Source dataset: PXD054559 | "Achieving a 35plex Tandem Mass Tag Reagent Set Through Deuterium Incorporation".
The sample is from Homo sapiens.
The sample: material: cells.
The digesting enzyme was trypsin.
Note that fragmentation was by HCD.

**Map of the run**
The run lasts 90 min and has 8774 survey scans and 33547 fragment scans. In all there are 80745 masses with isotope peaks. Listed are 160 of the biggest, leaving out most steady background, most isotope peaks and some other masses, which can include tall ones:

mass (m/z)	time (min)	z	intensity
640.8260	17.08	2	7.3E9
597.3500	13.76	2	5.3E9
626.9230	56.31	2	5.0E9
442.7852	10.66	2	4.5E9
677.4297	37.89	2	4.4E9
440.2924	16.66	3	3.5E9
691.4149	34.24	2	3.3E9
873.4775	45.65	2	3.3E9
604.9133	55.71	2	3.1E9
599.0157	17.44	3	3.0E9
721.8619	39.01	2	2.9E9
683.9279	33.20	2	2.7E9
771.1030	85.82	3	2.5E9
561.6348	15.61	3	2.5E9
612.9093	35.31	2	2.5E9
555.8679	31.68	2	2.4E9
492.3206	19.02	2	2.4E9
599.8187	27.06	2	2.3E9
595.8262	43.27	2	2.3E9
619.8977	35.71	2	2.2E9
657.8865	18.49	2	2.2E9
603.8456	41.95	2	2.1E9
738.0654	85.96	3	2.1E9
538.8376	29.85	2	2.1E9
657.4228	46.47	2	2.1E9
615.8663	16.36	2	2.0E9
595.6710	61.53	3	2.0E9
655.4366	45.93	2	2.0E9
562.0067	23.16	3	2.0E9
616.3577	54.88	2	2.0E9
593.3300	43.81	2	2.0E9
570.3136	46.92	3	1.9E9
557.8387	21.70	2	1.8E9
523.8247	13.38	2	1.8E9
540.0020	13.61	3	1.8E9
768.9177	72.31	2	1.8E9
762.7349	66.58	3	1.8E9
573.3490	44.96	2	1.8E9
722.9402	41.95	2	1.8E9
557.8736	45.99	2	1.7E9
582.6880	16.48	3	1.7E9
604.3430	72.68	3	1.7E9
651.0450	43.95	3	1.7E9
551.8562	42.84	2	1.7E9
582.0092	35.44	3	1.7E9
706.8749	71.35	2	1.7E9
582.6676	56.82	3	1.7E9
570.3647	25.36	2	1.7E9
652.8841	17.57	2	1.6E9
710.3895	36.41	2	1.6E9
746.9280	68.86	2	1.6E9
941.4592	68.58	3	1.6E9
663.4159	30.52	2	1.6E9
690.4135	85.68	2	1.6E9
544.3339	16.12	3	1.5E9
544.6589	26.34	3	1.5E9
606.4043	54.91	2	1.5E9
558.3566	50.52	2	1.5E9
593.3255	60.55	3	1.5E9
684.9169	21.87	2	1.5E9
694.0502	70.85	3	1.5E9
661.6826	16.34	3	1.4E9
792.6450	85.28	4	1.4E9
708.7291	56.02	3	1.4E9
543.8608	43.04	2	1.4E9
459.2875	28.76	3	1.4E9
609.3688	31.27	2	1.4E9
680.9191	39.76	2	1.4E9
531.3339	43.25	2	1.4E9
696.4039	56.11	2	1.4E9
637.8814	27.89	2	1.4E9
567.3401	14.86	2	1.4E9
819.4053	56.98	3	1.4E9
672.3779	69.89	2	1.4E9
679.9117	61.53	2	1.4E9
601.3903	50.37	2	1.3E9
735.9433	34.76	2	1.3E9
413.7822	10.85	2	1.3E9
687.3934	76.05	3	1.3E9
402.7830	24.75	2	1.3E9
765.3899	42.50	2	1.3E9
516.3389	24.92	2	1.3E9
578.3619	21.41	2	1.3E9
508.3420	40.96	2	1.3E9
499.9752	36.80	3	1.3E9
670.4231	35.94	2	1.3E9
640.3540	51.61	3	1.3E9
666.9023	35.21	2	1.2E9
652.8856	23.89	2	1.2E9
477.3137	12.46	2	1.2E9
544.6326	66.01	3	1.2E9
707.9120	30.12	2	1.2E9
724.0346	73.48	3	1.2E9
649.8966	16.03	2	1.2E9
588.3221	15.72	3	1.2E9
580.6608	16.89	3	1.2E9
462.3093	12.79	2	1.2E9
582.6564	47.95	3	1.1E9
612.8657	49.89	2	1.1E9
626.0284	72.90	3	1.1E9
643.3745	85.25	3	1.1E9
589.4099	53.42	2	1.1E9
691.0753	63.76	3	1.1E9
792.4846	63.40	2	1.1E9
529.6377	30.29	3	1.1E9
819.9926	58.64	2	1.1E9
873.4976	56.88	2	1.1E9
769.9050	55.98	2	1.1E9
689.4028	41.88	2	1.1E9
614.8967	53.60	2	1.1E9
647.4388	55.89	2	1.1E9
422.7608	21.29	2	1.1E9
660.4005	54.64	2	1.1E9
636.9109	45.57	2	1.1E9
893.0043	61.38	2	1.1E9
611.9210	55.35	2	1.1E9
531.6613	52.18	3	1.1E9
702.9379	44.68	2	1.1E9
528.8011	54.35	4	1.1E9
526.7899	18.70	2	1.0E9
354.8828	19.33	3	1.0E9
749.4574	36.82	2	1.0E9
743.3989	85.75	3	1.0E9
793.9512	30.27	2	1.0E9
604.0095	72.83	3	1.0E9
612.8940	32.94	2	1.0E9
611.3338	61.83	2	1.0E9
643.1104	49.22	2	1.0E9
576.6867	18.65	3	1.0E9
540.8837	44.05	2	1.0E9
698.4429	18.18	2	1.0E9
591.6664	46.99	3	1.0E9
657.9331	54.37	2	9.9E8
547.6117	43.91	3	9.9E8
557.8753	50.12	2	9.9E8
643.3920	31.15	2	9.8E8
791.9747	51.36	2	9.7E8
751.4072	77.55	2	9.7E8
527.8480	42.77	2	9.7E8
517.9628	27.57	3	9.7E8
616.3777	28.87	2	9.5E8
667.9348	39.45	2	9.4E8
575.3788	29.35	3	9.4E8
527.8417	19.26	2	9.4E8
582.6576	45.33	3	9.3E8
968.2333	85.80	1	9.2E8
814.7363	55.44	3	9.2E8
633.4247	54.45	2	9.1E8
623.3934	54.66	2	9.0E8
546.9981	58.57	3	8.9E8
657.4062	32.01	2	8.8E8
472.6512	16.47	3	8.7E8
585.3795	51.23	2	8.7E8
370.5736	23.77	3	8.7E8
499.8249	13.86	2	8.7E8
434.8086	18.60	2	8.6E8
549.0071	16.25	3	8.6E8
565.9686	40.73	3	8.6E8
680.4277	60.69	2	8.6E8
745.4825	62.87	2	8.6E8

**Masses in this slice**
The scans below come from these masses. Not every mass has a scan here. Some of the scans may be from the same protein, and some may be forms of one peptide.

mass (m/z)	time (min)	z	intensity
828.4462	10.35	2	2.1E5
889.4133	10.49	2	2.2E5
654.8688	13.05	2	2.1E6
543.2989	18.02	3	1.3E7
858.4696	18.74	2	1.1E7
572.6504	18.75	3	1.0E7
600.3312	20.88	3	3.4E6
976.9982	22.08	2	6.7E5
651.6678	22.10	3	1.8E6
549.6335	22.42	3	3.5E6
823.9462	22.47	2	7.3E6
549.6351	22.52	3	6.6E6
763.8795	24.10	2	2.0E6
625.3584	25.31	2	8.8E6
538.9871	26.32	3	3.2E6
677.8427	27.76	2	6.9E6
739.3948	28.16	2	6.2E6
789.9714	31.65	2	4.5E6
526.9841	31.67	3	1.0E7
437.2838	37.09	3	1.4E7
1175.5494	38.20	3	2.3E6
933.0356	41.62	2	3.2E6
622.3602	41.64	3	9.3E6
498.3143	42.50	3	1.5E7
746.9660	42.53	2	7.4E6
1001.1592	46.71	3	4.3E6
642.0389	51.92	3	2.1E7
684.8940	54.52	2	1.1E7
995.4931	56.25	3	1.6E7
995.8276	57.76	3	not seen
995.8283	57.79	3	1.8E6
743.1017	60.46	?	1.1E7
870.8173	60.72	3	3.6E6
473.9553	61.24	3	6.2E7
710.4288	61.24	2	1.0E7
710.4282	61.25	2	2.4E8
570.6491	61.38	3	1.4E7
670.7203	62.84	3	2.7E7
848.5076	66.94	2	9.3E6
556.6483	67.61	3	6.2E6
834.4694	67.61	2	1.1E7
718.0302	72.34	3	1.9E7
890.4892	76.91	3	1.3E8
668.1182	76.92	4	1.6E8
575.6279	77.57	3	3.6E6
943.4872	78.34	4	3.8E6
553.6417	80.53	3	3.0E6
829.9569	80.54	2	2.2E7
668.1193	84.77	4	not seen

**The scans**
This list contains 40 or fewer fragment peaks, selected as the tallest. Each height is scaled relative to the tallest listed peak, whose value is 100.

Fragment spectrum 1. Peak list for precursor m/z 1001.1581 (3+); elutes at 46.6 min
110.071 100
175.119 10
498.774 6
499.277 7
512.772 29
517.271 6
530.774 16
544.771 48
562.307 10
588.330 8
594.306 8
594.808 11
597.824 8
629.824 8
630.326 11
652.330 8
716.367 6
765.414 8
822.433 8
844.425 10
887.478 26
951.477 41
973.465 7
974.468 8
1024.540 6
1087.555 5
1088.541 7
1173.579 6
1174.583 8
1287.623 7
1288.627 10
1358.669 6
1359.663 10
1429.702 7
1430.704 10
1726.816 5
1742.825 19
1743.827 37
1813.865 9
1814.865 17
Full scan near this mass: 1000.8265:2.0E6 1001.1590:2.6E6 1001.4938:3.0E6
Sequences that fit:
  [TMTpro]-M[Oxidation]AEIGEHVAPSEAANSLEQAQAAAER picked at isotope +1 | very likely
Source protein: Multifunctional protein CAD (CAD, P27708)
Peak assignments: 110.071 immonium H; 544.771 b7(2+); 951.477 b6; 1743.827 y17 M+1; 887.478 b6-CH4SO; 1742.825 y17; 1814.865 y18 M+1; 594.808 b8(2+) M+1; 630.326 b9(2+) M+1; 175.119 y1; 844.425 y8; 1359.663 y13 M+1; 1430.704 y14 M+1; 1288.627 y12 M+1; 1813.865 y18; 822.433 b5; 652.330 b3; 974.468 y9 M+1; 765.414 b4; 594.306 b8(2+); 629.824 b9(2+); 1174.583 y11 M+1; 588.330 b3-CH4SO; 1287.623 y12; 973.465 y9; 1088.541 b7; 1429.702 y14; 1173.579 y11; 716.367 y7; 1024.540 b7-CH4SO; 1358.669 y13; 517.271 y5

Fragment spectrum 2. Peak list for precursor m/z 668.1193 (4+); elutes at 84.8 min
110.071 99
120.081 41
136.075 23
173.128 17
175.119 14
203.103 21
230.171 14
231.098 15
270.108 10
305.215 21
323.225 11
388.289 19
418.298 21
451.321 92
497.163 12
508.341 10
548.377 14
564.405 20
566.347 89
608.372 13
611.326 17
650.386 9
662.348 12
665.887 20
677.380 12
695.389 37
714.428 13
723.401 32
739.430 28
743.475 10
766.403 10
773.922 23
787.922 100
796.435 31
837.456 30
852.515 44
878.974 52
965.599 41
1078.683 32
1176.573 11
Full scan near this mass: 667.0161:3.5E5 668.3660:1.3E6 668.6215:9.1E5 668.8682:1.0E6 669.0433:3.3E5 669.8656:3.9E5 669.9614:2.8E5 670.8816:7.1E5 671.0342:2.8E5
Sequences that fit:
  [TMTpro]-IYSALILHDDEVTVTEDK[TMTpro] | near certain
Source protein: Large ribosomal subunit protein P1 (RPLP1, P05386)
Peak assignments: 787.922 b11(2+); 110.071 immonium H; 451.321 y1; 566.347 y2; 878.974 b13-H2O(2+); 852.515 b5; 965.599 b6; 695.389 y3; 723.401 b10(2+); 1078.683 b7; 796.435 y4; 837.456 b12(2+); 739.430 b4; 136.075 immonium Y; 418.298 b1; 203.103 TE-CO internal; 305.215 intact tag; 665.887 b9(2+); 231.098 TE internal; 608.372 b8(2+); 677.380 y3-H2O; 497.163 HDDE internal; 650.386 b3-H2O

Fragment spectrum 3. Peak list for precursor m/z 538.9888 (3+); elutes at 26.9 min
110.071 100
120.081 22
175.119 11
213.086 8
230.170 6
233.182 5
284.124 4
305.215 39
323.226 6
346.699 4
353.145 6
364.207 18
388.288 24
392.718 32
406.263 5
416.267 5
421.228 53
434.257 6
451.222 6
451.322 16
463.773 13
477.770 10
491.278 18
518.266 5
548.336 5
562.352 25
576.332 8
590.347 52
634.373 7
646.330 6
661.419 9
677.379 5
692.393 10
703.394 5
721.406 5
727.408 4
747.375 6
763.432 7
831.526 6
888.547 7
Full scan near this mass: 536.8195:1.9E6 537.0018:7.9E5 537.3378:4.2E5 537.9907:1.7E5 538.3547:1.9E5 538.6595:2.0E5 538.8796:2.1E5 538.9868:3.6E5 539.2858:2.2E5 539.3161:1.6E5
Sequences that fit:
  [TMTpro]-EGVHGGLIN[Ammonia-loss]K[TMTpro] | likely
Source protein: Profilin-1 (PFN1, P07737), if the peptide is right
Peak assignments: 110.071 immonium H; 421.228 b6(2+); 590.347 b3; 305.215 intact tag; 392.718 b5(2+); 562.352 a3; 364.207 b4(2+); 491.278 b2; 451.322 y1; 477.770 b7(2+); 661.419 y3; 888.547 y6; 831.526 y5; 434.257 b1; 548.336 y2; 416.267 y5(2+); 406.263 a1; 727.408 b4

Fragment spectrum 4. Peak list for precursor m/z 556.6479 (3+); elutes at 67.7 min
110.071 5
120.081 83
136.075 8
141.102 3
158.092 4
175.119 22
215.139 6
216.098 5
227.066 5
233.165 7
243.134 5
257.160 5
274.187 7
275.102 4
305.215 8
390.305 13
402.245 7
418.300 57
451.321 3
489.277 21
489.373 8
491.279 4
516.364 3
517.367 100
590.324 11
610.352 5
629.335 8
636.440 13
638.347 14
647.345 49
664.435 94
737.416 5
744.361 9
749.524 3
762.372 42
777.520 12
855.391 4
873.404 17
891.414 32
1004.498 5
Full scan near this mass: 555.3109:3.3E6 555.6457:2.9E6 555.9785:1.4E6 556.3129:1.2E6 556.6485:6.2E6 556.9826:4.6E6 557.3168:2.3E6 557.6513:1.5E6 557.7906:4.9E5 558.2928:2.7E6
Sequences that fit:
  [TMTpro]-LVFLEDGTSQVR | near certain
Source protein: MAP7 domain-containing protein 3 (MAP7D3, Q8IWC1)
Peak assignments: 517.367 b2; 664.435 b3; 120.081 immonium F; 418.300 b1; 647.345 y6; 762.372 y7; 891.414 y8; 175.119 y1; 489.277 y4; 873.404 y8-H2O; 636.440 a3; 390.305 a1; 777.520 b4; 590.324 y5; 744.361 y7-H2O; 305.215 intact tag; 489.373 a2; 629.335 y6-H2O; 274.187 y2; 402.245 y3; 215.139 LE-CO internal; 216.098 SQ internal; 1004.498 y9; 243.134 LE internal; 257.160 y2-NH3; 158.092 y1-NH3; 749.524 a4

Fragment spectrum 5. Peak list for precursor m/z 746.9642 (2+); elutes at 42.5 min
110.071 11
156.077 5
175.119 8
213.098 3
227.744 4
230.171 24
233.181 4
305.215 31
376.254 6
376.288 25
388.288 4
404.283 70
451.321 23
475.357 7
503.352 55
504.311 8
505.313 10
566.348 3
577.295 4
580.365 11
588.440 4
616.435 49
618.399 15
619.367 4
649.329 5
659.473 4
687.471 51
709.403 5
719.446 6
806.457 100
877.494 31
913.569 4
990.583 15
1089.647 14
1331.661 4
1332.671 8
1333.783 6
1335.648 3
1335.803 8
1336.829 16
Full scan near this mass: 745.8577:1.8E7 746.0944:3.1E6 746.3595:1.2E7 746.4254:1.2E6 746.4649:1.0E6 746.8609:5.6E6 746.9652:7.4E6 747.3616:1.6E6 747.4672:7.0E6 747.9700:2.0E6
Sequences that fit:
  [TMTpro]-VVLAPEEK[TMTpro] | near certain
Source protein: Homeobox protein cut-like 1 (CUX1, P39880) (or a close relative)
Peak assignments: 806.457 y4; 404.283 b1; 503.352 b2; 687.471 b4; 616.435 b3; 305.215 intact tag; 877.494 y5; 376.288 a1; 451.321 y1; 990.583 y6; 1089.647 y7; 580.365 y2; 475.357 a2; 709.403 y3; 588.440 a3; 913.569 b6; 659.473 a4

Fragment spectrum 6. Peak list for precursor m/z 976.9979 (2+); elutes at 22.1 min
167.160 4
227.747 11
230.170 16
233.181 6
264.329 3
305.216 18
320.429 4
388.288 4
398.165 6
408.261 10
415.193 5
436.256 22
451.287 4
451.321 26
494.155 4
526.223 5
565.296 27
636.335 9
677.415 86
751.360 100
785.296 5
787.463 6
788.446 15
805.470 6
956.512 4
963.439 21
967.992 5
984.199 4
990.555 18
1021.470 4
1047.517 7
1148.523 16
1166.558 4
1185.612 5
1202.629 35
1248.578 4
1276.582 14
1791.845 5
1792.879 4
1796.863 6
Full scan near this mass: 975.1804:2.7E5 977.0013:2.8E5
Sequences that fit:
  [TMTpro]-MEADPDGQQPEK[TMTpro] | near certain
Source protein: SWI/SNF complex subunit SMARCC1 (SMARCC1, Q92922)
Peak assignments: 751.360 b4; 677.415 y3; 1202.629 y8; 565.296 b2; 451.321 y1; 436.256 b1; 963.439 b6; 990.555 y6; 305.216 intact tag; 1148.523 b8; 788.446 y4-NH3; 1276.582 b9; 408.261 a1; 636.335 b3; 805.470 y4; 787.463 y4-H2O; 398.165 PDGQ internal; 967.992 parent-H2O(2+); 526.223 PDGQQ internal; 1185.612 y8-NH3; 1248.578 a9

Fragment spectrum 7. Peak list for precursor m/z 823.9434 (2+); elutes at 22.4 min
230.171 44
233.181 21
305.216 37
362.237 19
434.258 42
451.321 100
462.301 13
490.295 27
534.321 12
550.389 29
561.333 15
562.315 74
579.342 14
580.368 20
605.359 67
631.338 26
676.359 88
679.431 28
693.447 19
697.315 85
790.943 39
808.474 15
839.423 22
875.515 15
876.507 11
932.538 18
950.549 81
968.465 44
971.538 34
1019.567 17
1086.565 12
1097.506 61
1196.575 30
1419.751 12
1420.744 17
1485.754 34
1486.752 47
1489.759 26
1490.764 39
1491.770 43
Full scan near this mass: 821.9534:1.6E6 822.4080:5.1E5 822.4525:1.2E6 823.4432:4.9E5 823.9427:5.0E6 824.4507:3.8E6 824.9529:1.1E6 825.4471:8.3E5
Sequences that fit:
  [TMTpro]-GQADYEEVK[TMTpro] | very likely
Source protein: Homeobox protein cut-like 1 (CUX1, P39880)
Peak assignments: 451.321 y1; 676.359 b4; 1097.506 b7; 968.465 b6; 305.216 intact tag; 971.538 y5; 1196.575 b8; 550.389 y2; 679.431 y3; 490.295 b2; 839.423 b5; 362.237 b1; 808.474 y4; 561.333 b3; 462.301 a2; 1086.565 y6

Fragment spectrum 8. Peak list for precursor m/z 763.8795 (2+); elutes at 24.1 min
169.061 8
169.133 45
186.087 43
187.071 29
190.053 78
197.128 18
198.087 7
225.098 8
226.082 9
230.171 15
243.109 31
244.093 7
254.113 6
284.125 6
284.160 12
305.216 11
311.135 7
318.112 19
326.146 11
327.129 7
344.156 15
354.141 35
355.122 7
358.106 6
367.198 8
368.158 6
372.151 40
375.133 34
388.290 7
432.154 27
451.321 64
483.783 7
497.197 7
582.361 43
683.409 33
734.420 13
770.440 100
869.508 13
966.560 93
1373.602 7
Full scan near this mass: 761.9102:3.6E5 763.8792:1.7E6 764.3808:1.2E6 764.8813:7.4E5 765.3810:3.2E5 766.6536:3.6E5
Sequences that fit:
  [Acetyl]-M[Oxidation]QGGEPVSTMK[TMTpro] | near certain
Source protein: Oxysterol-binding protein-related protein 11 (OSBPL11, Q9BXB4)
Peak assignments: 770.440 y4; 966.560 y6; 190.053 b1; 451.321 y1; 169.133 PV-CO internal; 582.361 y2; 186.087 QG internal; 372.151 QGGE internal; 375.133 b3; 683.409 y3; 243.109 QGG internal; 187.071 GE internal; 432.154 b4; 318.112 b2; 197.128 PV internal; 869.508 y5; 284.160 PVS internal; 305.216 intact tag; 226.082 GGE-H2O internal; 169.061 GE-H2O internal; 483.783 y6(2+); 497.197 b5-CH4SO; 244.093 GGE internal; 311.135 b3-CH4SO; 358.106 b3-NH3; 284.125 GEP internal; 254.113 b2-CH4SO; 368.158 b4-CH4SO

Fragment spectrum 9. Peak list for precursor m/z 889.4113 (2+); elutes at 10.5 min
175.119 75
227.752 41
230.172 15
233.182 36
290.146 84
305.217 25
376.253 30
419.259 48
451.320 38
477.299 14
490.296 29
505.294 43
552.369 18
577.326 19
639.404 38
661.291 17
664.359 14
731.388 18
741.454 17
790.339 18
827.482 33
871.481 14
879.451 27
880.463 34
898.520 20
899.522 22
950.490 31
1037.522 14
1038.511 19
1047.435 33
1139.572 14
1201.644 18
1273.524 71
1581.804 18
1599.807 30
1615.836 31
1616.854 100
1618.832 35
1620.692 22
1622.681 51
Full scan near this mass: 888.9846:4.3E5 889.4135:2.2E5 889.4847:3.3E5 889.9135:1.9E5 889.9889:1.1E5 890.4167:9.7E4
Sequences that fit:
  [TMTpro]-AEPEAGEEQAGDDR | near certain
Source protein: Ribosomal RNA processing protein 1 homolog A (RRP1, P56182)
Peak assignments: 290.146 y2; 175.119 y1; 1273.524 y12; 505.294 b2; 1047.435 y10; 376.253 b1; 305.217 intact tag; 790.339 y7; 731.388 b4; 661.291 y6; 477.299 a2
Apparently also in the isolation window: [TMTpro]-NASSSQASTSTK[TMTpro] (2+, m/z 888.98): 451.320 y1; 490.296 b2; 552.369 y2; 577.326 b3; 639.404 y3; 664.359 b4; 827.482 y5; 879.451 b6; 898.520 y6; 950.490 b7; 1037.522 b8

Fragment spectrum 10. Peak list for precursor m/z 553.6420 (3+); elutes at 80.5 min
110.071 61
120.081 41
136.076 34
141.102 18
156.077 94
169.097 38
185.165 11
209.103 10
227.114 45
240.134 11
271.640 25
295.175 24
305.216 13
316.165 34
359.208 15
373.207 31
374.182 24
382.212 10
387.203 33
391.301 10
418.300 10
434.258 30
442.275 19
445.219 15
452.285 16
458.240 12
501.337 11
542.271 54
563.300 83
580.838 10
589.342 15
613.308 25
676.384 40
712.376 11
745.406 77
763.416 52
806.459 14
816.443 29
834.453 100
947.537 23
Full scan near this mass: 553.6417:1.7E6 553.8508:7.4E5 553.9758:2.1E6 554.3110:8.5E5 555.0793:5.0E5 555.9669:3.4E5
Sequences that fit:
  [TMTpro]-EELSALVAPAFAH | near certain
Source protein: Multifunctional protein CAD (CAD, P27708)
Peak assignments: 834.453 b5; 156.077 y1; 563.300 b2; 745.406 b4-H2O; 110.071 immonium H; 542.271 y5; 763.416 b4; 227.114 y2; 120.081 immonium F; 676.384 b3; 169.097 AP internal; 316.165 PAF internal; 387.203 APAF internal; 434.258 b1; 816.443 b5-H2O; 613.308 y6; 271.640 y5(2+); 374.182 y3; 947.537 b6; 141.102 AP-CO internal; 445.219 y4; 806.459 a5; 305.216 intact tag; 240.134 APA internal; 712.376 y7; 209.103 y2-H2O

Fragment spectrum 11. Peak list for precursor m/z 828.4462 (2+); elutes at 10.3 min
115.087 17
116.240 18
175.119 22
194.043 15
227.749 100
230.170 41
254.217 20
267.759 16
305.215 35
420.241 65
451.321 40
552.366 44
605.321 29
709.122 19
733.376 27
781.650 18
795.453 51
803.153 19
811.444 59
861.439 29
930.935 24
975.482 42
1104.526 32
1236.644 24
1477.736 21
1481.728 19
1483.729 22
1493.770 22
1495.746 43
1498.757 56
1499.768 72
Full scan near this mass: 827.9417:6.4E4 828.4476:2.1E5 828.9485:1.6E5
Sequences that fit:
  [TMTpro]-DGQQQNETK[TMTpro] | near certain
Source protein: MAP7 domain-containing protein 3 (MAP7D3, Q8IWC1)
Peak assignments: 420.241 b1; 795.453 y4; 552.366 y2; 975.482 b6; 451.321 y1; 305.215 intact tag; 1104.526 b7; 861.439 b5; 605.321 b3; 733.376 b4; 1236.644 y8

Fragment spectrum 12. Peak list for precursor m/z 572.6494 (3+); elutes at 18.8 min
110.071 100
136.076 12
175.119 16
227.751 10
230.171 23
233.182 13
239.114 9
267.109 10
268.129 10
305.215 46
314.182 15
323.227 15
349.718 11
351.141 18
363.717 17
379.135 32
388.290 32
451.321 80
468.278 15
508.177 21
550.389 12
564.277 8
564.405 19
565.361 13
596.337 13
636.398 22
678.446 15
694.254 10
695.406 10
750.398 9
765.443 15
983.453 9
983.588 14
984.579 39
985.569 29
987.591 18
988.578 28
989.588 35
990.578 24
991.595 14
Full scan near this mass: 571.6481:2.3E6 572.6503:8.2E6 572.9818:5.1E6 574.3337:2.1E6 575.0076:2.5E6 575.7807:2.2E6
Sequences that fit:
  [TMTpro]-ASETGSDEAIK[TMTpro] | very likely
Source protein: Homeobox protein cut-like 1 (CUX1, P39880)
Peak assignments: 451.321 y1; 305.215 intact tag; 564.405 y2; 750.398 b5

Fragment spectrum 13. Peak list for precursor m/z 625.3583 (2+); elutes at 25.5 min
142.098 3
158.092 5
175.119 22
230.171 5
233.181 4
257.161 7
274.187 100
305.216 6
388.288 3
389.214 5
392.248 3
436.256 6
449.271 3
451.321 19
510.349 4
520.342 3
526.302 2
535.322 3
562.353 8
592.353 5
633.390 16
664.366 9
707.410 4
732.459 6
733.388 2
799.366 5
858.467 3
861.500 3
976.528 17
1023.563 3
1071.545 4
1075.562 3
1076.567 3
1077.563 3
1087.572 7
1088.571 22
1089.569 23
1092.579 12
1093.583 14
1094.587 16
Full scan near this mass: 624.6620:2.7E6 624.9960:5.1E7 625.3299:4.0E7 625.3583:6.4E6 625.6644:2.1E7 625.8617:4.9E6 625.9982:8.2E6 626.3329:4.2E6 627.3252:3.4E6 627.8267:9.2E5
Sequences that fit:
  [TMTpro]-SGLAVEDVR | near certain
Source protein: Protein Tob2 (TOB2, Q14106)
Peak assignments: 274.187 y2; 175.119 y1; 976.528 b7; 633.390 b4; 562.353 b3; 257.161 y2-NH3; 732.459 b5; 305.216 intact tag; 389.214 y3; 158.092 y1-NH3; 861.500 b6; 392.248 b1; 449.271 b2; 858.467 y8

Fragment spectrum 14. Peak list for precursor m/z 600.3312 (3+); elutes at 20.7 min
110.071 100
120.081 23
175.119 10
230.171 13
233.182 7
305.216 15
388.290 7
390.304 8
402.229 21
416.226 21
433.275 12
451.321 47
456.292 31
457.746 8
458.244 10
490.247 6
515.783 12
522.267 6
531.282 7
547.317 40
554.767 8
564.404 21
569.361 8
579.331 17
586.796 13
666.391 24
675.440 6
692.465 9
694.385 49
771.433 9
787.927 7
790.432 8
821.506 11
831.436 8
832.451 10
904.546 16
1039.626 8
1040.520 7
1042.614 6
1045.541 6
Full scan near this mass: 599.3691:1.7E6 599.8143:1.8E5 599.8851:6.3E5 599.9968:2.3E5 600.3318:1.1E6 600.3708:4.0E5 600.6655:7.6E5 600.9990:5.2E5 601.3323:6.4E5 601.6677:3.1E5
Sequences that fit:
  [TMTpro]-QNFHM[Oxidation]EQLK[TMTpro] | near certain
Source protein: SWI/SNF complex subunit SMARCC1 (SMARCC1, Q92922)
Peak assignments: 110.071 immonium H; 694.385 b3; 451.321 y1; 547.317 b2; 666.391 a3; 120.081 immonium F; 564.404 y2; 416.226 b4(2+); 904.546 y5-CH4SO; 305.216 intact tag; 433.275 b1; 821.506 y4; 692.465 y3; 675.440 y3-NH3

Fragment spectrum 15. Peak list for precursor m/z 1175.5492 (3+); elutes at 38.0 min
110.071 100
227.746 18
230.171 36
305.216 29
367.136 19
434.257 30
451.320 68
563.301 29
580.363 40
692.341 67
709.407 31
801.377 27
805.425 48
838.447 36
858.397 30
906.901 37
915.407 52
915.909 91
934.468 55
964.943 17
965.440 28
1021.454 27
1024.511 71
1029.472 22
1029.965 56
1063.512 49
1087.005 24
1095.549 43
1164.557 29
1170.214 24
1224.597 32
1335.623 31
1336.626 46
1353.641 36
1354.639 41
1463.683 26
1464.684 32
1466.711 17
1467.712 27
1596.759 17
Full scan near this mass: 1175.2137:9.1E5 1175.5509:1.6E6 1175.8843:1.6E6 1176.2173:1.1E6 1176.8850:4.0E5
Sequences that fit:
  [TMTpro]-EEELEETGNQHNDVEIEEAGEEEEK[TMTpro] picked at isotope +1 | toss-up
  [TMTpro]-EEELEETGN[Deamidated]QHNDVEIEEAGEEEEK[TMTpro] | long shot
  [TMTpro]-EEELEETGNQHN[Deamidated]DVEIEEAGEEEEK[TMTpro] | long shot
Source protein: Pinin (PNN, Q9H307)
Peak assignments, taking the likeliest candidate: 110.071 immonium H; 915.909 b13(2+) M+1; 1024.511 y6; 451.320 y1; 692.341 b3; 1029.965 b15(2+) M+1; 934.468 b5; 915.407 b13(2+); 1063.512 b6; 805.425 b4; 1336.626 b9 M+1; 1095.549 y7; 1354.639 y9 M+1; 580.363 y2; 906.901 b13-NH3(2+); 1353.641 y9; 838.447 y4; 1224.597 y8; 1464.684 b10 M+1; 1335.623 b9; 709.407 y3; 434.257 b1; 305.216 intact tag; 563.301 b2; 1164.557 b7; 965.440 b14(2+) M+1; 1467.712 y10 M+1; 1463.683 b10; 1029.472 b15(2+); 367.136 HND internal; 964.943 b14(2+); 1466.711 y10

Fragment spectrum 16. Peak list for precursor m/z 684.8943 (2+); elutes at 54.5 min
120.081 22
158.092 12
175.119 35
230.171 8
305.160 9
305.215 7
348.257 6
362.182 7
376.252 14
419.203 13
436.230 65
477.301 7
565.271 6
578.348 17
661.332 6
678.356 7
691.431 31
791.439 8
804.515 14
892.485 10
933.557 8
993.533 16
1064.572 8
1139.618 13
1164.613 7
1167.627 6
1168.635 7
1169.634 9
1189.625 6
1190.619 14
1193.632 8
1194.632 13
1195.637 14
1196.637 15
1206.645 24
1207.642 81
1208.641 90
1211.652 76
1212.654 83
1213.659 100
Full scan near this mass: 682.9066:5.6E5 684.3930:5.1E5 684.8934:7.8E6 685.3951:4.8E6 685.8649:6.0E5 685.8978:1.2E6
Sequences that fit:
  [TMTpro]-ATTLLEGGFR | near certain
Source protein: E3 ubiquitin-protein ligase RNF220 (RNF220, Q5VTB9)
Peak assignments: 436.230 y4; 175.119 y1; 691.431 b4; 120.081 immonium F; 578.348 b3; 993.533 y9; 804.515 b5; 376.252 b1; 419.203 y4-NH3; 158.092 y1-NH3; 892.485 y8; 305.160 y2-NH3; 791.439 y7; 933.557 b6; 678.356 y6; 477.301 b2; 305.215 intact tag; 362.182 y3-NH3; 348.257 a1; 565.271 y5; 661.332 y6-NH3

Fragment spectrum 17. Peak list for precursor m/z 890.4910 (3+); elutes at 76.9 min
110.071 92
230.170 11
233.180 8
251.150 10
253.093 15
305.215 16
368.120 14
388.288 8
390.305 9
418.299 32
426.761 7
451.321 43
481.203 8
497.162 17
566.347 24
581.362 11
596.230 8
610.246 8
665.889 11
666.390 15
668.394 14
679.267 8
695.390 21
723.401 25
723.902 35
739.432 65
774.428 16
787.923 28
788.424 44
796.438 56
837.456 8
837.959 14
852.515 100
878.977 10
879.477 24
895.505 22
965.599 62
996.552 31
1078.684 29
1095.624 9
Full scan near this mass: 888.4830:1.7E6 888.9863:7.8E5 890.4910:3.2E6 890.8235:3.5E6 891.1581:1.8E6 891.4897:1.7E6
The same neutral mass as scan 2, at another charge, but 8 min earlier. Shared peaks include that scan's b9(2+), b10(2+), b11(2+), b12(2+), y1, y2, y3 and y4.
Sequences that fit:
  [TMTpro]-IYSALILHDDEVTVTEDK[TMTpro] | near certain
Source protein: Large ribosomal subunit protein P1 (RPLP1, P05386)
Peak assignments: 852.515 b5; 110.071 immonium H; 739.432 b4; 965.599 b6; 796.438 y4; 788.424 b11(2+) M+1; 451.321 y1; 723.902 b10(2+) M+1; 418.299 b1; 996.552 y6; 1078.684 b7; 787.923 b11(2+); 723.401 b10(2+); 566.347 y2; 895.505 y5; 695.390 y3; 497.162 HDDE internal; 305.215 intact tag; 253.093 HD internal; 666.390 b9(2+) M+1; 368.120 HDD internal; 668.394 b3; 837.959 b12(2+) M+1; 665.889 b9(2+); 581.362 b2; 251.150 LH internal; 878.977 b13-H2O(2+); 390.305 a1; 1095.624 y7; 837.456 b12(2+); 481.203 LHDD internal

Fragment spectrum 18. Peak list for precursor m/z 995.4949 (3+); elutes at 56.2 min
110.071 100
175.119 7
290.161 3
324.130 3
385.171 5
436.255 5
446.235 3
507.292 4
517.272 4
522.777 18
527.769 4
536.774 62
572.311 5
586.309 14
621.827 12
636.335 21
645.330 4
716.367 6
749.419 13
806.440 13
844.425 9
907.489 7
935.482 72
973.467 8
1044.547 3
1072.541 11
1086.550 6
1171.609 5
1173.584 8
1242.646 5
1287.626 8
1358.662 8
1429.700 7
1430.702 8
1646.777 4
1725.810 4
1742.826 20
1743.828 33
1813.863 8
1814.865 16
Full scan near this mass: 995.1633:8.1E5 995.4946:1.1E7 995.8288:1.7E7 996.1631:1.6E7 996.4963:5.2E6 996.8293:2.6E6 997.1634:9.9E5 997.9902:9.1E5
Sequences that fit:
  [TMTpro]-MAEIGEHVAPSEAANSLEQAQAAAER | near certain
Source protein: Multifunctional protein CAD (CAD, P27708)
Peak assignments: 110.071 immonium H; 935.482 b6; 536.774 b7(2+); 1743.828 y17 M+1; 636.335 b3; 1742.826 y17; 1814.865 y18 M+1; 586.309 b8(2+); 806.440 b5; 749.419 b4; 621.827 b9(2+); 1072.541 b7; 844.425 y8; 973.467 y9; 1813.863 y18; 1287.626 y12; 1358.662 y13; 1430.702 y14 M+1; 1173.584 y11; 175.119 y1; 907.489 a6; 1429.700 y14; 716.367 y7; 1086.550 y10; 436.255 b1; 1171.609 b8; 1242.646 b9; 385.171 APSE internal; 507.292 b2; 517.272 y5; 527.769 b7-H2O(2+); 645.330 y6; 1725.810 y17-NH3; 446.235 y4; 324.130 GEH internal; 1044.547 a7

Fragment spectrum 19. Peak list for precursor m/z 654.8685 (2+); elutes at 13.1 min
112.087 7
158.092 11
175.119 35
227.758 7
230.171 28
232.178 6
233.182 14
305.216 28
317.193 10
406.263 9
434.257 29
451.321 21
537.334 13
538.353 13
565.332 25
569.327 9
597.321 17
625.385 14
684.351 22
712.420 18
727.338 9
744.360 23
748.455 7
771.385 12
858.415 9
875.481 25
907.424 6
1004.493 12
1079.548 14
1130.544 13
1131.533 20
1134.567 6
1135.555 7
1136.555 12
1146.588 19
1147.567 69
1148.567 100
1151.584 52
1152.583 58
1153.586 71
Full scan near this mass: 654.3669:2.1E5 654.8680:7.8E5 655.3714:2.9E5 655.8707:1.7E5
Sequences that fit: unidentified

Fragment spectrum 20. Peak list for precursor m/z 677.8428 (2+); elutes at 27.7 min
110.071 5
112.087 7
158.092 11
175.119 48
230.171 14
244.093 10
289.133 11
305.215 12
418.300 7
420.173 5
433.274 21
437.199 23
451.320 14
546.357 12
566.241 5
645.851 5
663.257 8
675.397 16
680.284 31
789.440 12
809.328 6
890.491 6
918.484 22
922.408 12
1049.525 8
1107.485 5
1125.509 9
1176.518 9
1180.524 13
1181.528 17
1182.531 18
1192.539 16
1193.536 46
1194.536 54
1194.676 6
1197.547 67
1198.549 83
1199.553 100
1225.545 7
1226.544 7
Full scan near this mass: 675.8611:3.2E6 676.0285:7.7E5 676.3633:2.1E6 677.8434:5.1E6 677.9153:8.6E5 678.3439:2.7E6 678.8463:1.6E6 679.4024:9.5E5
Sequences that fit:
  [TMTpro]-QLENEMMR | near certain
Source protein: Serine/threonine-protein kinase LATS1 (LATS1, O95835)
Peak assignments: 175.119 y1; 680.284 y5; 437.199 y3; 918.484 b5; 433.274 b1; 675.397 b3; 546.357 b2; 789.440 b4; 305.215 intact tag; 922.408 y7; 289.133 y2-NH3; 158.092 y1-NH3; 663.257 y5-NH3; 1049.525 b6; 112.087 immonium R-NH3; 890.491 a5; 809.328 y6; 420.173 y3-NH3; 566.241 y4

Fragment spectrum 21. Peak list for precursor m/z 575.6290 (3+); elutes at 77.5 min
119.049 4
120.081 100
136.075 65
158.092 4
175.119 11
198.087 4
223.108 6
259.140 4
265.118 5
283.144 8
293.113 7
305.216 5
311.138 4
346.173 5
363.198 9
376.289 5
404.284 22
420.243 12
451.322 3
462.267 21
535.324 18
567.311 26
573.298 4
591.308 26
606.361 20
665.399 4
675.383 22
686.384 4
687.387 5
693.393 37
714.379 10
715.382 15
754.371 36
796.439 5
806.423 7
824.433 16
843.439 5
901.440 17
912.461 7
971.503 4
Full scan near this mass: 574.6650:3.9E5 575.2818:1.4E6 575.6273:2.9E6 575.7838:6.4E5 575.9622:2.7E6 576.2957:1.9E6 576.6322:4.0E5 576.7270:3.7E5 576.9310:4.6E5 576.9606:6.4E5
Sequences that fit:
  [TMTpro]-VMASMFYEVSTR | near certain
Source protein: Multifunctional protein CAD (CAD, P27708)
Peak assignments: 120.081 immonium F; 136.075 immonium Y; 693.393 b4; 754.371 y6; 591.308 y5; 404.284 b1; 675.383 b4-H2O; 462.267 y4; 606.361 b3; 535.324 b2; 901.440 y7; 824.433 b5; 175.119 y1; 363.198 y3; 283.144 FY-CO internal; 293.113 YE internal; 806.423 b5-H2O; 376.289 a1; 305.216 intact tag; 796.439 a5; 265.118 YE-CO internal; 346.173 y3-NH3; 259.140 y2-NH3; 158.092 y1-NH3; 971.503 b6; 573.298 y5-H2O; 665.399 a4; 311.138 FY internal

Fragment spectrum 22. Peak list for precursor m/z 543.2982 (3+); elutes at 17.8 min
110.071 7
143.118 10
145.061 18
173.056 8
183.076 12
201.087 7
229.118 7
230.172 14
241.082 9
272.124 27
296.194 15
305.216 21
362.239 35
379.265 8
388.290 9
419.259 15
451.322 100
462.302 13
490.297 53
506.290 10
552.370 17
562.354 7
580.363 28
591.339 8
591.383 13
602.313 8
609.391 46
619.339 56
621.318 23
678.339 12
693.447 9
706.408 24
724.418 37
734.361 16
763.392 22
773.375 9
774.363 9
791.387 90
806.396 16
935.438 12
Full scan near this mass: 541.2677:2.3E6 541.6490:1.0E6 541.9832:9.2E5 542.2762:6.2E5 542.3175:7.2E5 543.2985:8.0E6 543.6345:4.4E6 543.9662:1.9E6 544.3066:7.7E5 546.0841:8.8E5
Sequences that fit:
  [TMTpro]-GQEN[Deamidated]GLDGTK[TMTpro] | near certain
Source protein: Ubiquitin-associated protein 2-like (UBAP2L, Q14157)
Peak assignments: 451.322 y1; 791.387 b5; 619.339 b3; 490.297 b2; 609.391 y3; 724.418 y4; 362.239 b1; 706.408 y4-H2O; 763.392 a5; 305.216 intact tag; 145.061 N[Deamidated]G-CO internal; 552.370 y2; 734.361 b4; 419.259 y5(2+); 296.194 y3-H2O(2+); 462.302 a2; 591.383 y3-H2O; 773.375 b5-H2O; 774.363 b5-NH3; 591.339 a3; 173.056 N[Deamidated]G internal; 602.313 b3-NH3; 229.118 LD internal

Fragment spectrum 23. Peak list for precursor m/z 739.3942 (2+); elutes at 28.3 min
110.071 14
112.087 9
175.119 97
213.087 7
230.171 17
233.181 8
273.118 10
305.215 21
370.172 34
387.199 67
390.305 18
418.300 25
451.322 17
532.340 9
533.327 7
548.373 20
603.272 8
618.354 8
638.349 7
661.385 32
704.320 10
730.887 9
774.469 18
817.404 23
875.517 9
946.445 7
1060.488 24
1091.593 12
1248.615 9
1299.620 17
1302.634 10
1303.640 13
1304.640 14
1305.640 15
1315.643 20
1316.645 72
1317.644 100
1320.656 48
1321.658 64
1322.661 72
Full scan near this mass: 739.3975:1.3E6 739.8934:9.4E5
Sequences that fit:
  [TMTpro]-INEITSEPDR | near certain
Source protein: Little elongation complex subunit 1 (ICE1, Q9Y2F5)
Peak assignments: 175.119 y1; 387.199 y3; 370.172 y3-NH3; 661.385 b3; 418.300 b1; 1060.488 y9; 817.404 y7; 305.215 intact tag; 774.469 b4; 390.305 a1; 1091.593 b7; 704.320 y6; 273.118 y2-NH3; 532.340 b2; 112.087 immonium R-NH3; 875.517 b5; 730.887 parent-NH3(2+); 603.272 y5; 946.445 y8; 213.087 PD internal

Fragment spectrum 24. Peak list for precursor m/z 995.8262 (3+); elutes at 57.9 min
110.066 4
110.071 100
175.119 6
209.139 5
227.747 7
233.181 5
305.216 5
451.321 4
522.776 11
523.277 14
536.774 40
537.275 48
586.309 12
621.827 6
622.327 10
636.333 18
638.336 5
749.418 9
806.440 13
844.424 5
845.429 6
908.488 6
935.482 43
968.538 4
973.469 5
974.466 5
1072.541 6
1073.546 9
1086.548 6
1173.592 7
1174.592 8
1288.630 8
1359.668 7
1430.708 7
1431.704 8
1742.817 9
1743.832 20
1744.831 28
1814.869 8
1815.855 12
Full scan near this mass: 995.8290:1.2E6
Compared with scan 18, this peptide measures about 0.99 Da heavier. Shared peaks include scan 18's b7(2+), b8(2+), b9(2+), y1, y8, y9, y10 and y11. Shifted by that mass: that scan's y18 to 1814.869.
Sequences that fit:
  [TMTpro]-MAEIGEHVAPSEAAN[Deamidated]SLEQAQAAAER | near certain
Source protein: Multifunctional protein CAD (CAD, P27708)
Peak assignments: 110.071 immonium H; 537.275 b7(2+) M+1; 935.482 b6; 536.774 b7(2+); 636.333 b3; 806.440 b5; 586.309 b8(2+); 749.418 b4; 1174.592 y11 M+1; 1814.869 y18; 1173.592 y11; 621.827 b9(2+); 1086.548 y10; 175.119 y1; 1072.541 b7; 845.429 y8 M+1; 974.466 y9 M+1; 844.424 y8; 305.216 intact tag; 973.469 y9

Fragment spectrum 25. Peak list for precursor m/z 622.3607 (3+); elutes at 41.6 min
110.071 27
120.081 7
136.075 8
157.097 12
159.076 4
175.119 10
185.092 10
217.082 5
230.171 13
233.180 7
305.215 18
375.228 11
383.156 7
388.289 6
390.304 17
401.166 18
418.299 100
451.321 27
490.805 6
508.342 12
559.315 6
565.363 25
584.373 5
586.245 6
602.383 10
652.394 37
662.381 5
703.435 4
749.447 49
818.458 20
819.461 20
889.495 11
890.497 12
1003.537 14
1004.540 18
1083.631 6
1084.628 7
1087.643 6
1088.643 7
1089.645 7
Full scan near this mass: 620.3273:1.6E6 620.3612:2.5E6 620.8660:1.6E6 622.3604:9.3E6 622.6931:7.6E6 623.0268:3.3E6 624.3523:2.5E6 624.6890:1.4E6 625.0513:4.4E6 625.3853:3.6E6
Sequences that fit:
  [TMTpro]-IPSTDANLPSGGK[TMTpro] | near certain
Source protein: Ras-related protein Rab-22A (RAB22A, Q9UL26)
Peak assignments: 418.299 b1; 749.447 y5; 652.394 y4; 451.321 y1; 565.363 y3; 819.461 b5 M+1; 818.458 b5; 305.215 intact tag; 401.166 PSTD internal; 1004.540 b7 M+1; 390.304 a1; 1003.537 b7; 508.342 y2; 157.097 PS-CO internal; 890.497 b6 M+1; 889.495 b6; 375.228 y5(2+); 185.092 PS internal; 602.383 b3; 586.245 PSTDAN internal; 584.373 b3-H2O; 217.082 TD internal; 703.435 b4

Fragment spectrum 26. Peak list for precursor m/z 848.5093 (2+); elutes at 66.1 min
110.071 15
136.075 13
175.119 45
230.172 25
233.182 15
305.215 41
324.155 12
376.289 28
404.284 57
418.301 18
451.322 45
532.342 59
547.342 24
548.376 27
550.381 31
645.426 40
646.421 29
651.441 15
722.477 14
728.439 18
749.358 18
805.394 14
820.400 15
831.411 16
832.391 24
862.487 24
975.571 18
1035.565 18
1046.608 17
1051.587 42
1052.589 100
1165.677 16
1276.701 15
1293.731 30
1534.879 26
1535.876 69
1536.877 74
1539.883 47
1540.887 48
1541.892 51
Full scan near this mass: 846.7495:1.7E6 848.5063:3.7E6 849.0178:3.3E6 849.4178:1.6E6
Sequences that fit:
  [TMTpro]-VQLPPEIQLAQR | very likely
Source protein: Ribosomal RNA processing protein 1 homolog A (RRP1, P56182)
Peak assignments: 532.342 b2; 404.284 b1; 175.119 y1; 1051.587 y9; 305.215 intact tag; 645.426 b3; 376.289 a1; 728.439 y6; 324.155 PPE internal

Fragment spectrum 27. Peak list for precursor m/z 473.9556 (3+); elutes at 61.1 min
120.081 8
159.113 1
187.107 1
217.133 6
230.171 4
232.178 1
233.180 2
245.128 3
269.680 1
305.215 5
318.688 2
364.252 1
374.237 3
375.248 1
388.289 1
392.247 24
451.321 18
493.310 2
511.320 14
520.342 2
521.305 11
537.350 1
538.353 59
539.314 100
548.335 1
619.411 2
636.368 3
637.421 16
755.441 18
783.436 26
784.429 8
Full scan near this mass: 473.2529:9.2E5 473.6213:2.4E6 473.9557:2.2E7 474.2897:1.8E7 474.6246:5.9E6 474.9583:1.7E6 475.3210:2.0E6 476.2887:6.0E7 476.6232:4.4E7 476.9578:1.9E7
Sequences that fit:
  [TMTpro]-SFPFVSK[TMTpro] | near certain
Source protein: Multifunctional protein CAD (CAD, P27708) (or a close relative)
Peak assignments: 539.314 b2; 538.353 y2; 783.436 b4; 392.247 b1; 451.321 y1; 755.441 a4; 637.421 y3; 511.320 a2; 521.305 b2-H2O; 120.081 immonium F; 217.133 FP-CO internal; 305.215 intact tag; 636.368 b3; 245.128 FP internal; 619.411 y3-H2O; 520.342 y2-H2O; 364.252 a1; 187.107 VS internal; 159.113 VS-CO internal; 269.680 y2(2+)

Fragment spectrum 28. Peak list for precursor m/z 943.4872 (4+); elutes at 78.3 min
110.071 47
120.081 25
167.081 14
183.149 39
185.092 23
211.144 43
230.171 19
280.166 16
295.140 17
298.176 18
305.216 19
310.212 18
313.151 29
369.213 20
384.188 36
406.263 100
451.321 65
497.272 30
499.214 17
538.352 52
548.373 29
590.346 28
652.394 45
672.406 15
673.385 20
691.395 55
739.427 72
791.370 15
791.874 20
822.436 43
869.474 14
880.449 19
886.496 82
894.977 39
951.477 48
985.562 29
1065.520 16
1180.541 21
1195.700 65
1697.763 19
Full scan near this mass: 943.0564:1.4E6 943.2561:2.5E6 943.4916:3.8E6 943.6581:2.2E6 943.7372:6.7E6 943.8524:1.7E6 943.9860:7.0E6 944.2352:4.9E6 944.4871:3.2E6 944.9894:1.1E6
Sequences that fit:
  [TMTpro]-TPSTMENDSSNLDPSQAPSLAQPLVFSNSK[TMTpro] | very likely
Source protein: Ubiquitin-associated protein 2-like (UBAP2L, Q14157)
Peak assignments: 406.263 b1; 886.496 y5; 739.427 y4; 451.321 y1; 1195.700 y8; 691.395 b4; 538.352 y2; 951.477 b6; 652.394 y3; 822.436 b5; 211.144 PL internal; 183.149 PL-CO internal; 384.188 PSQA internal; 497.272 PSLAQ internal; 313.151 PSQ internal; 985.562 y6; 590.346 b3; 120.081 immonium F; 185.092 PS internal; 1180.541 b8; 673.385 b4-H2O; 369.213 APSL internal; 305.216 intact tag; 310.212 PLV internal; 298.176 PSL internal; 295.140 PSQ-H2O internal; 280.166 PSL-H2O internal; 1065.520 b7; 167.081 PS-H2O internal; 869.474 y5-NH3

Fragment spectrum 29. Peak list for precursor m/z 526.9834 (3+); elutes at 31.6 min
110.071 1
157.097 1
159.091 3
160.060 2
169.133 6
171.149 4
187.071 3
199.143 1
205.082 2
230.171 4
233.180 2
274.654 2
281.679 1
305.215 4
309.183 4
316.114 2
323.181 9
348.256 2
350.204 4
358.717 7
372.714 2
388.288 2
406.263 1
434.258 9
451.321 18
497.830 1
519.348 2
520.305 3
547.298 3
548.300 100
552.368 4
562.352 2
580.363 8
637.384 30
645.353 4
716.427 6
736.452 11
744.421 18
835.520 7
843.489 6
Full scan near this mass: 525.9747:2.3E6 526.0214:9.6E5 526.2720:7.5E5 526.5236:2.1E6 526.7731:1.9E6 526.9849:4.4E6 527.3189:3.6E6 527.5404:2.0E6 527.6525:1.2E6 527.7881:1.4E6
Sequences that fit:
  [TMTpro]-ENPVVVGEK[TMTpro] | near certain
Source protein: AN1-type zinc finger protein 6 (ZFAND6, Q6FIF0)
Peak assignments: 548.300 b2; 637.384 y3; 451.321 y1; 744.421 b4; 736.452 y4; 434.258 b1; 580.363 y2; 835.520 y5; 716.427 a4; 843.489 b5; 305.215 intact tag; 171.149 VV-CO internal; 645.353 b3; 520.305 a2; 187.071 GE internal; 562.352 y2-H2O; 281.679 y2-H2O(2+); 199.143 VV internal; 406.263 a1; 157.097 VG internal

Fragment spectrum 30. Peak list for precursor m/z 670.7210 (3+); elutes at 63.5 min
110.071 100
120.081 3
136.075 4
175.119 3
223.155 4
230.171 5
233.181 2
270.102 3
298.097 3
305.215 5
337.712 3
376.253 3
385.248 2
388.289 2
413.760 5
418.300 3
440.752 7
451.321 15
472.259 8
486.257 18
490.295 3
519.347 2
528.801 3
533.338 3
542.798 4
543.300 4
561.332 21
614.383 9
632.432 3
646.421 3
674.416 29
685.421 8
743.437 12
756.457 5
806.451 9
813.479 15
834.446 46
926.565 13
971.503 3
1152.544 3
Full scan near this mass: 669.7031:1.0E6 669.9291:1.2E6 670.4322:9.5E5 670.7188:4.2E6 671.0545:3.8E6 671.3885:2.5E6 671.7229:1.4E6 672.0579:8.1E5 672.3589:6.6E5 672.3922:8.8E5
Sequences that fit:
  [TMTpro]-AGGALC[Carbamidomethyl]HILGAAYK[TMTpro] | near certain
Source protein: SWI/SNF complex subunit SMARCC1 (SMARCC1, Q92922)
Peak assignments: 110.071 immonium H; 834.446 b6; 674.416 b5; 561.332 b4; 486.257 b7(2+); 813.479 y5; 451.321 y1; 926.565 y6; 614.383 y2; 806.451 a6; 685.421 y3; 305.215 intact tag; 756.457 y4; 543.300 b8(2+) M+1; 542.798 b8(2+); 136.075 immonium Y; 533.338 a4; 490.295 b3; 270.102 C[Carbamidomethyl]H-CO internal; 298.097 C[Carbamidomethyl]H internal; 376.253 b1; 646.421 a5; 971.503 b7

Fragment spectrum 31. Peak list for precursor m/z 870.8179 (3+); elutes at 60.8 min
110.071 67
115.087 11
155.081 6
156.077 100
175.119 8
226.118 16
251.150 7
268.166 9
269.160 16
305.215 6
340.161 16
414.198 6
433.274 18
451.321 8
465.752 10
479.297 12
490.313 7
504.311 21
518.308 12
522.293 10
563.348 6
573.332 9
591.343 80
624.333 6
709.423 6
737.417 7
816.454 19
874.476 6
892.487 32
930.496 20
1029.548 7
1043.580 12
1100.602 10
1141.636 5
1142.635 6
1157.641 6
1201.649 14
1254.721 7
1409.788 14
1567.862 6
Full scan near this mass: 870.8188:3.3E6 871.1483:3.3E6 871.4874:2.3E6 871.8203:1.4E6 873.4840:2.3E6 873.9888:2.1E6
Sequences that fit:
  [TMTpro]-QASPQNLGTPGLLHPQTSPLLH | near certain
Source protein: Multifunctional protein CAD (CAD, P27708)
Peak assignments: 156.077 y1; 591.343 b3; 110.071 immonium H; 892.487 y8; 504.311 b2; 930.496 b6; 816.454 b5; 433.274 b1; 226.118 PQ internal; 269.160 y2; 340.161 PQN internal; 1201.649 b9; 1409.788 y13; 518.308 PGLLH internal; 479.297 y4; 1043.580 b7; 1100.602 b8; 268.166 PGL internal; 573.332 b3-H2O; 251.150 y2-H2O; 1029.548 y9; 624.333 PQTSPL internal; 874.476 y8-H2O; 414.198 PQTS internal; 155.081 PG internal; 563.348 a3; 1567.862 y15; 305.215 intact tag; 1142.635 y10

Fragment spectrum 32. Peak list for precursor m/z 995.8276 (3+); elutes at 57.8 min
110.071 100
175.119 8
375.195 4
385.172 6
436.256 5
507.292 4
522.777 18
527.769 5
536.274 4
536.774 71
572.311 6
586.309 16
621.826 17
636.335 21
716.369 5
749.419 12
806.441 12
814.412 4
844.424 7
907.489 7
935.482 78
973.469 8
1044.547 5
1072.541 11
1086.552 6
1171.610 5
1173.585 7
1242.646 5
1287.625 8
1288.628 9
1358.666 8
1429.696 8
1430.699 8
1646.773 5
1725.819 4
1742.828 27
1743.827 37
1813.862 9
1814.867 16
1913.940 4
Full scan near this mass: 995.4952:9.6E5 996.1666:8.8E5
Sequences that fit:
  [TMTpro]-MAEIGEHVAPSEAANSLEQAQAAAER picked at isotope +1 | very likely
Source protein: Multifunctional protein CAD (CAD, P27708)
Peak assignments: 110.071 immonium H; 935.482 b6; 536.774 b7(2+); 1743.827 y17 M+1; 1742.828 y17; 636.335 b3; 621.826 b9(2+); 1814.867 y18 M+1; 586.309 b8(2+); 749.419 b4; 806.441 b5; 1072.541 b7; 1813.862 y18; 1288.628 y12 M+1; 1287.625 y12; 973.469 y9; 175.119 y1; 1430.699 y14 M+1; 1429.696 y14; 1358.666 y13; 1173.585 y11; 907.489 a6; 844.424 y8; 1086.552 y10; 385.172 APSE internal; 527.769 b7-H2O(2+); 716.369 y7; 436.256 b1; 1242.646 b9; 1171.610 b8; 1044.547 a7; 375.195 y3; 507.292 b2

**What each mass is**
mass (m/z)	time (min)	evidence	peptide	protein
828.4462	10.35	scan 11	[TMTpro]-DGQQQNETK[TMTpro]	MAP7D3
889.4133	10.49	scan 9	[TMTpro]-AEPEAGEEQAGDDR	RRP1
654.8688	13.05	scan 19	unknown	-
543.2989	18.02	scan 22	[TMTpro]-GQEN[Deamidated]GLDGTK[TMTpro]	UBAP2L
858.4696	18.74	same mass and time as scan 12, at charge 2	[TMTpro]-ASETGSDEAIK[TMTpro]	CUX1
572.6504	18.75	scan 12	[TMTpro]-ASETGSDEAIK[TMTpro]	CUX1
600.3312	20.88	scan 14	[TMTpro]-QNFHM[Oxidation]EQLK[TMTpro]	SMARCC1
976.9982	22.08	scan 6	[TMTpro]-MEADPDGQQPEK[TMTpro]	SMARCC1
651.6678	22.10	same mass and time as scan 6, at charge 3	[TMTpro]-MEADPDGQQPEK[TMTpro]	SMARCC1
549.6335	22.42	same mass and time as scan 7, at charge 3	[TMTpro]-GQADYEEVK[TMTpro]	CUX1
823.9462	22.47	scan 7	[TMTpro]-GQADYEEVK[TMTpro]	CUX1
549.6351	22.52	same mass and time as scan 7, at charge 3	[TMTpro]-GQADYEEVK[TMTpro]	CUX1
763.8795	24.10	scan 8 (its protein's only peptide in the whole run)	[Acetyl]-M[Oxidation]QGGEPVSTMK[TMTpro]	OSBPL11 (rests on one peptide)
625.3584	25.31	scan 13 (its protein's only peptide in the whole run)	[TMTpro]-SGLAVEDVR	TOB2 (rests on one peptide)
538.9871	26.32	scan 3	[TMTpro]-EGVHGGLIN[Ammonia-loss]K[TMTpro] (uncertain)	PFN1, if the peptide is right
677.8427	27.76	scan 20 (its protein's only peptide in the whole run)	[TMTpro]-QLENEMMR	LATS1 (rests on one peptide)
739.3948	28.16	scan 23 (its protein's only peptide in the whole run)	[TMTpro]-INEITSEPDR	ICE1 (rests on one peptide)
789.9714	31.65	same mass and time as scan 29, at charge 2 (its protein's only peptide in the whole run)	[TMTpro]-ENPVVVGEK[TMTpro]	ZFAND6 (rests on one peptide)
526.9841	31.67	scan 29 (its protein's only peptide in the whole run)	[TMTpro]-ENPVVVGEK[TMTpro]	ZFAND6 (rests on one peptide)
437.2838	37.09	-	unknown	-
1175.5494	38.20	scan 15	[TMTpro]-EEELEETGNQHNDVEIEEAGEEEEK[TMTpro] picked at isotope +1 (modification uncertain)	PNN
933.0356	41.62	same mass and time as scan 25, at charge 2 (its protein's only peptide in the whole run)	[TMTpro]-IPSTDANLPSGGK[TMTpro]	RAB22A (rests on one peptide)
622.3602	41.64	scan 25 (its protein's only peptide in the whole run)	[TMTpro]-IPSTDANLPSGGK[TMTpro]	RAB22A (rests on one peptide)
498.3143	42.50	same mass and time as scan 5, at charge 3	[TMTpro]-VVLAPEEK[TMTpro]	CUX1 (or a close relative)
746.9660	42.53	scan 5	[TMTpro]-VVLAPEEK[TMTpro]	CUX1 (or a close relative)
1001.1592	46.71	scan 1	[TMTpro]-M[Oxidation]AEIGEHVAPSEAANSLEQAQAAAER picked at isotope +1	CAD
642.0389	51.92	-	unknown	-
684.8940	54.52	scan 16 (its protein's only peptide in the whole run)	[TMTpro]-ATTLLEGGFR	RNF220 (rests on one peptide)
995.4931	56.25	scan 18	[TMTpro]-MAEIGEHVAPSEAANSLEQAQAAAER	CAD
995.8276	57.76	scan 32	[TMTpro]-MAEIGEHVAPSEAANSLEQAQAAAER picked at isotope +1	CAD
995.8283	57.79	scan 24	[TMTpro]-MAEIGEHVAPSEAAN[Deamidated]SLEQAQAAAER	CAD
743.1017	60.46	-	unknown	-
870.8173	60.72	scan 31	[TMTpro]-QASPQNLGTPGLLHPQTSPLLH	CAD
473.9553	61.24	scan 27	[TMTpro]-SFPFVSK[TMTpro]	CAD (or a close relative)
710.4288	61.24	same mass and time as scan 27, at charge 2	[TMTpro]-SFPFVSK[TMTpro]	CAD (or a close relative)
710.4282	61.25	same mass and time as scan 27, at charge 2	[TMTpro]-SFPFVSK[TMTpro]	CAD (or a close relative)
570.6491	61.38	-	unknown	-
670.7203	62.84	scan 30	[TMTpro]-AGGALC[Carbamidomethyl]HILGAAYK[TMTpro]	SMARCC1
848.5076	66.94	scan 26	[TMTpro]-VQLPPEIQLAQR	RRP1
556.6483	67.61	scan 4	[TMTpro]-LVFLEDGTSQVR	MAP7D3
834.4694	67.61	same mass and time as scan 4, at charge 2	[TMTpro]-LVFLEDGTSQVR	MAP7D3
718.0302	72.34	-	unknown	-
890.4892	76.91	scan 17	[TMTpro]-IYSALILHDDEVTVTEDK[TMTpro]	RPLP1
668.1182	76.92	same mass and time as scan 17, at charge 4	[TMTpro]-IYSALILHDDEVTVTEDK[TMTpro]	RPLP1
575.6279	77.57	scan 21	[TMTpro]-VMASMFYEVSTR	CAD
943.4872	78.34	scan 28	[TMTpro]-TPSTMENDSSNLDPSQAPSLAQPLVFSNSK[TMTpro]	UBAP2L
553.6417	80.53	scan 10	[TMTpro]-EELSALVAPAFAH	CAD
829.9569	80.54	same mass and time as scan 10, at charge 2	[TMTpro]-EELSALVAPAFAH	CAD
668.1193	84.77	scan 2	[TMTpro]-IYSALILHDDEVTVTEDK[TMTpro]	RPLP1

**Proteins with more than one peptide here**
- Scans 1, 10, 18, 21, 24, 27, 31 and 32: 5 peptides of Multifunctional protein CAD (CAD, P27708). These scans cover residues 522-547, 572-584, 1222-1228, 1898-1919 and 1964-1975 of its 2225 residues. 1 of the peptides could also come from a close relative.
- Scans 4 and 11: 2 peptides of MAP7 domain-containing protein 3 (MAP7D3, Q8IWC1). These scans cover residues 654-662 and 788-799 of its 876 residues.
- Scans 5, 7 and 12: 3 peptides of Homeobox protein cut-like 1 (CUX1, P39880). These scans cover residues 347-355, 662-672 and 1249-1256 of its 1505 residues. 1 of the peptides could also come from a close relative.
- Scans 6, 14 and 30: 3 peptides of SWI/SNF complex subunit SMARCC1 (SMARCC1, Q92922). These scans cover residues 114-127, 781-792 and 940-948 of its 1105 residues.
- Scans 9 and 26: 2 peptides of Ribosomal RNA processing protein 1 homolog A (RRP1, P56182). These scans cover residues 5-16 and 276-289 of its 461 residues.
- Scans 22 and 28: 2 peptides of Ubiquitin-associated protein 2-like (UBAP2L, Q14157). These scans cover residues 152-161 and 291-320 of its 1087 residues.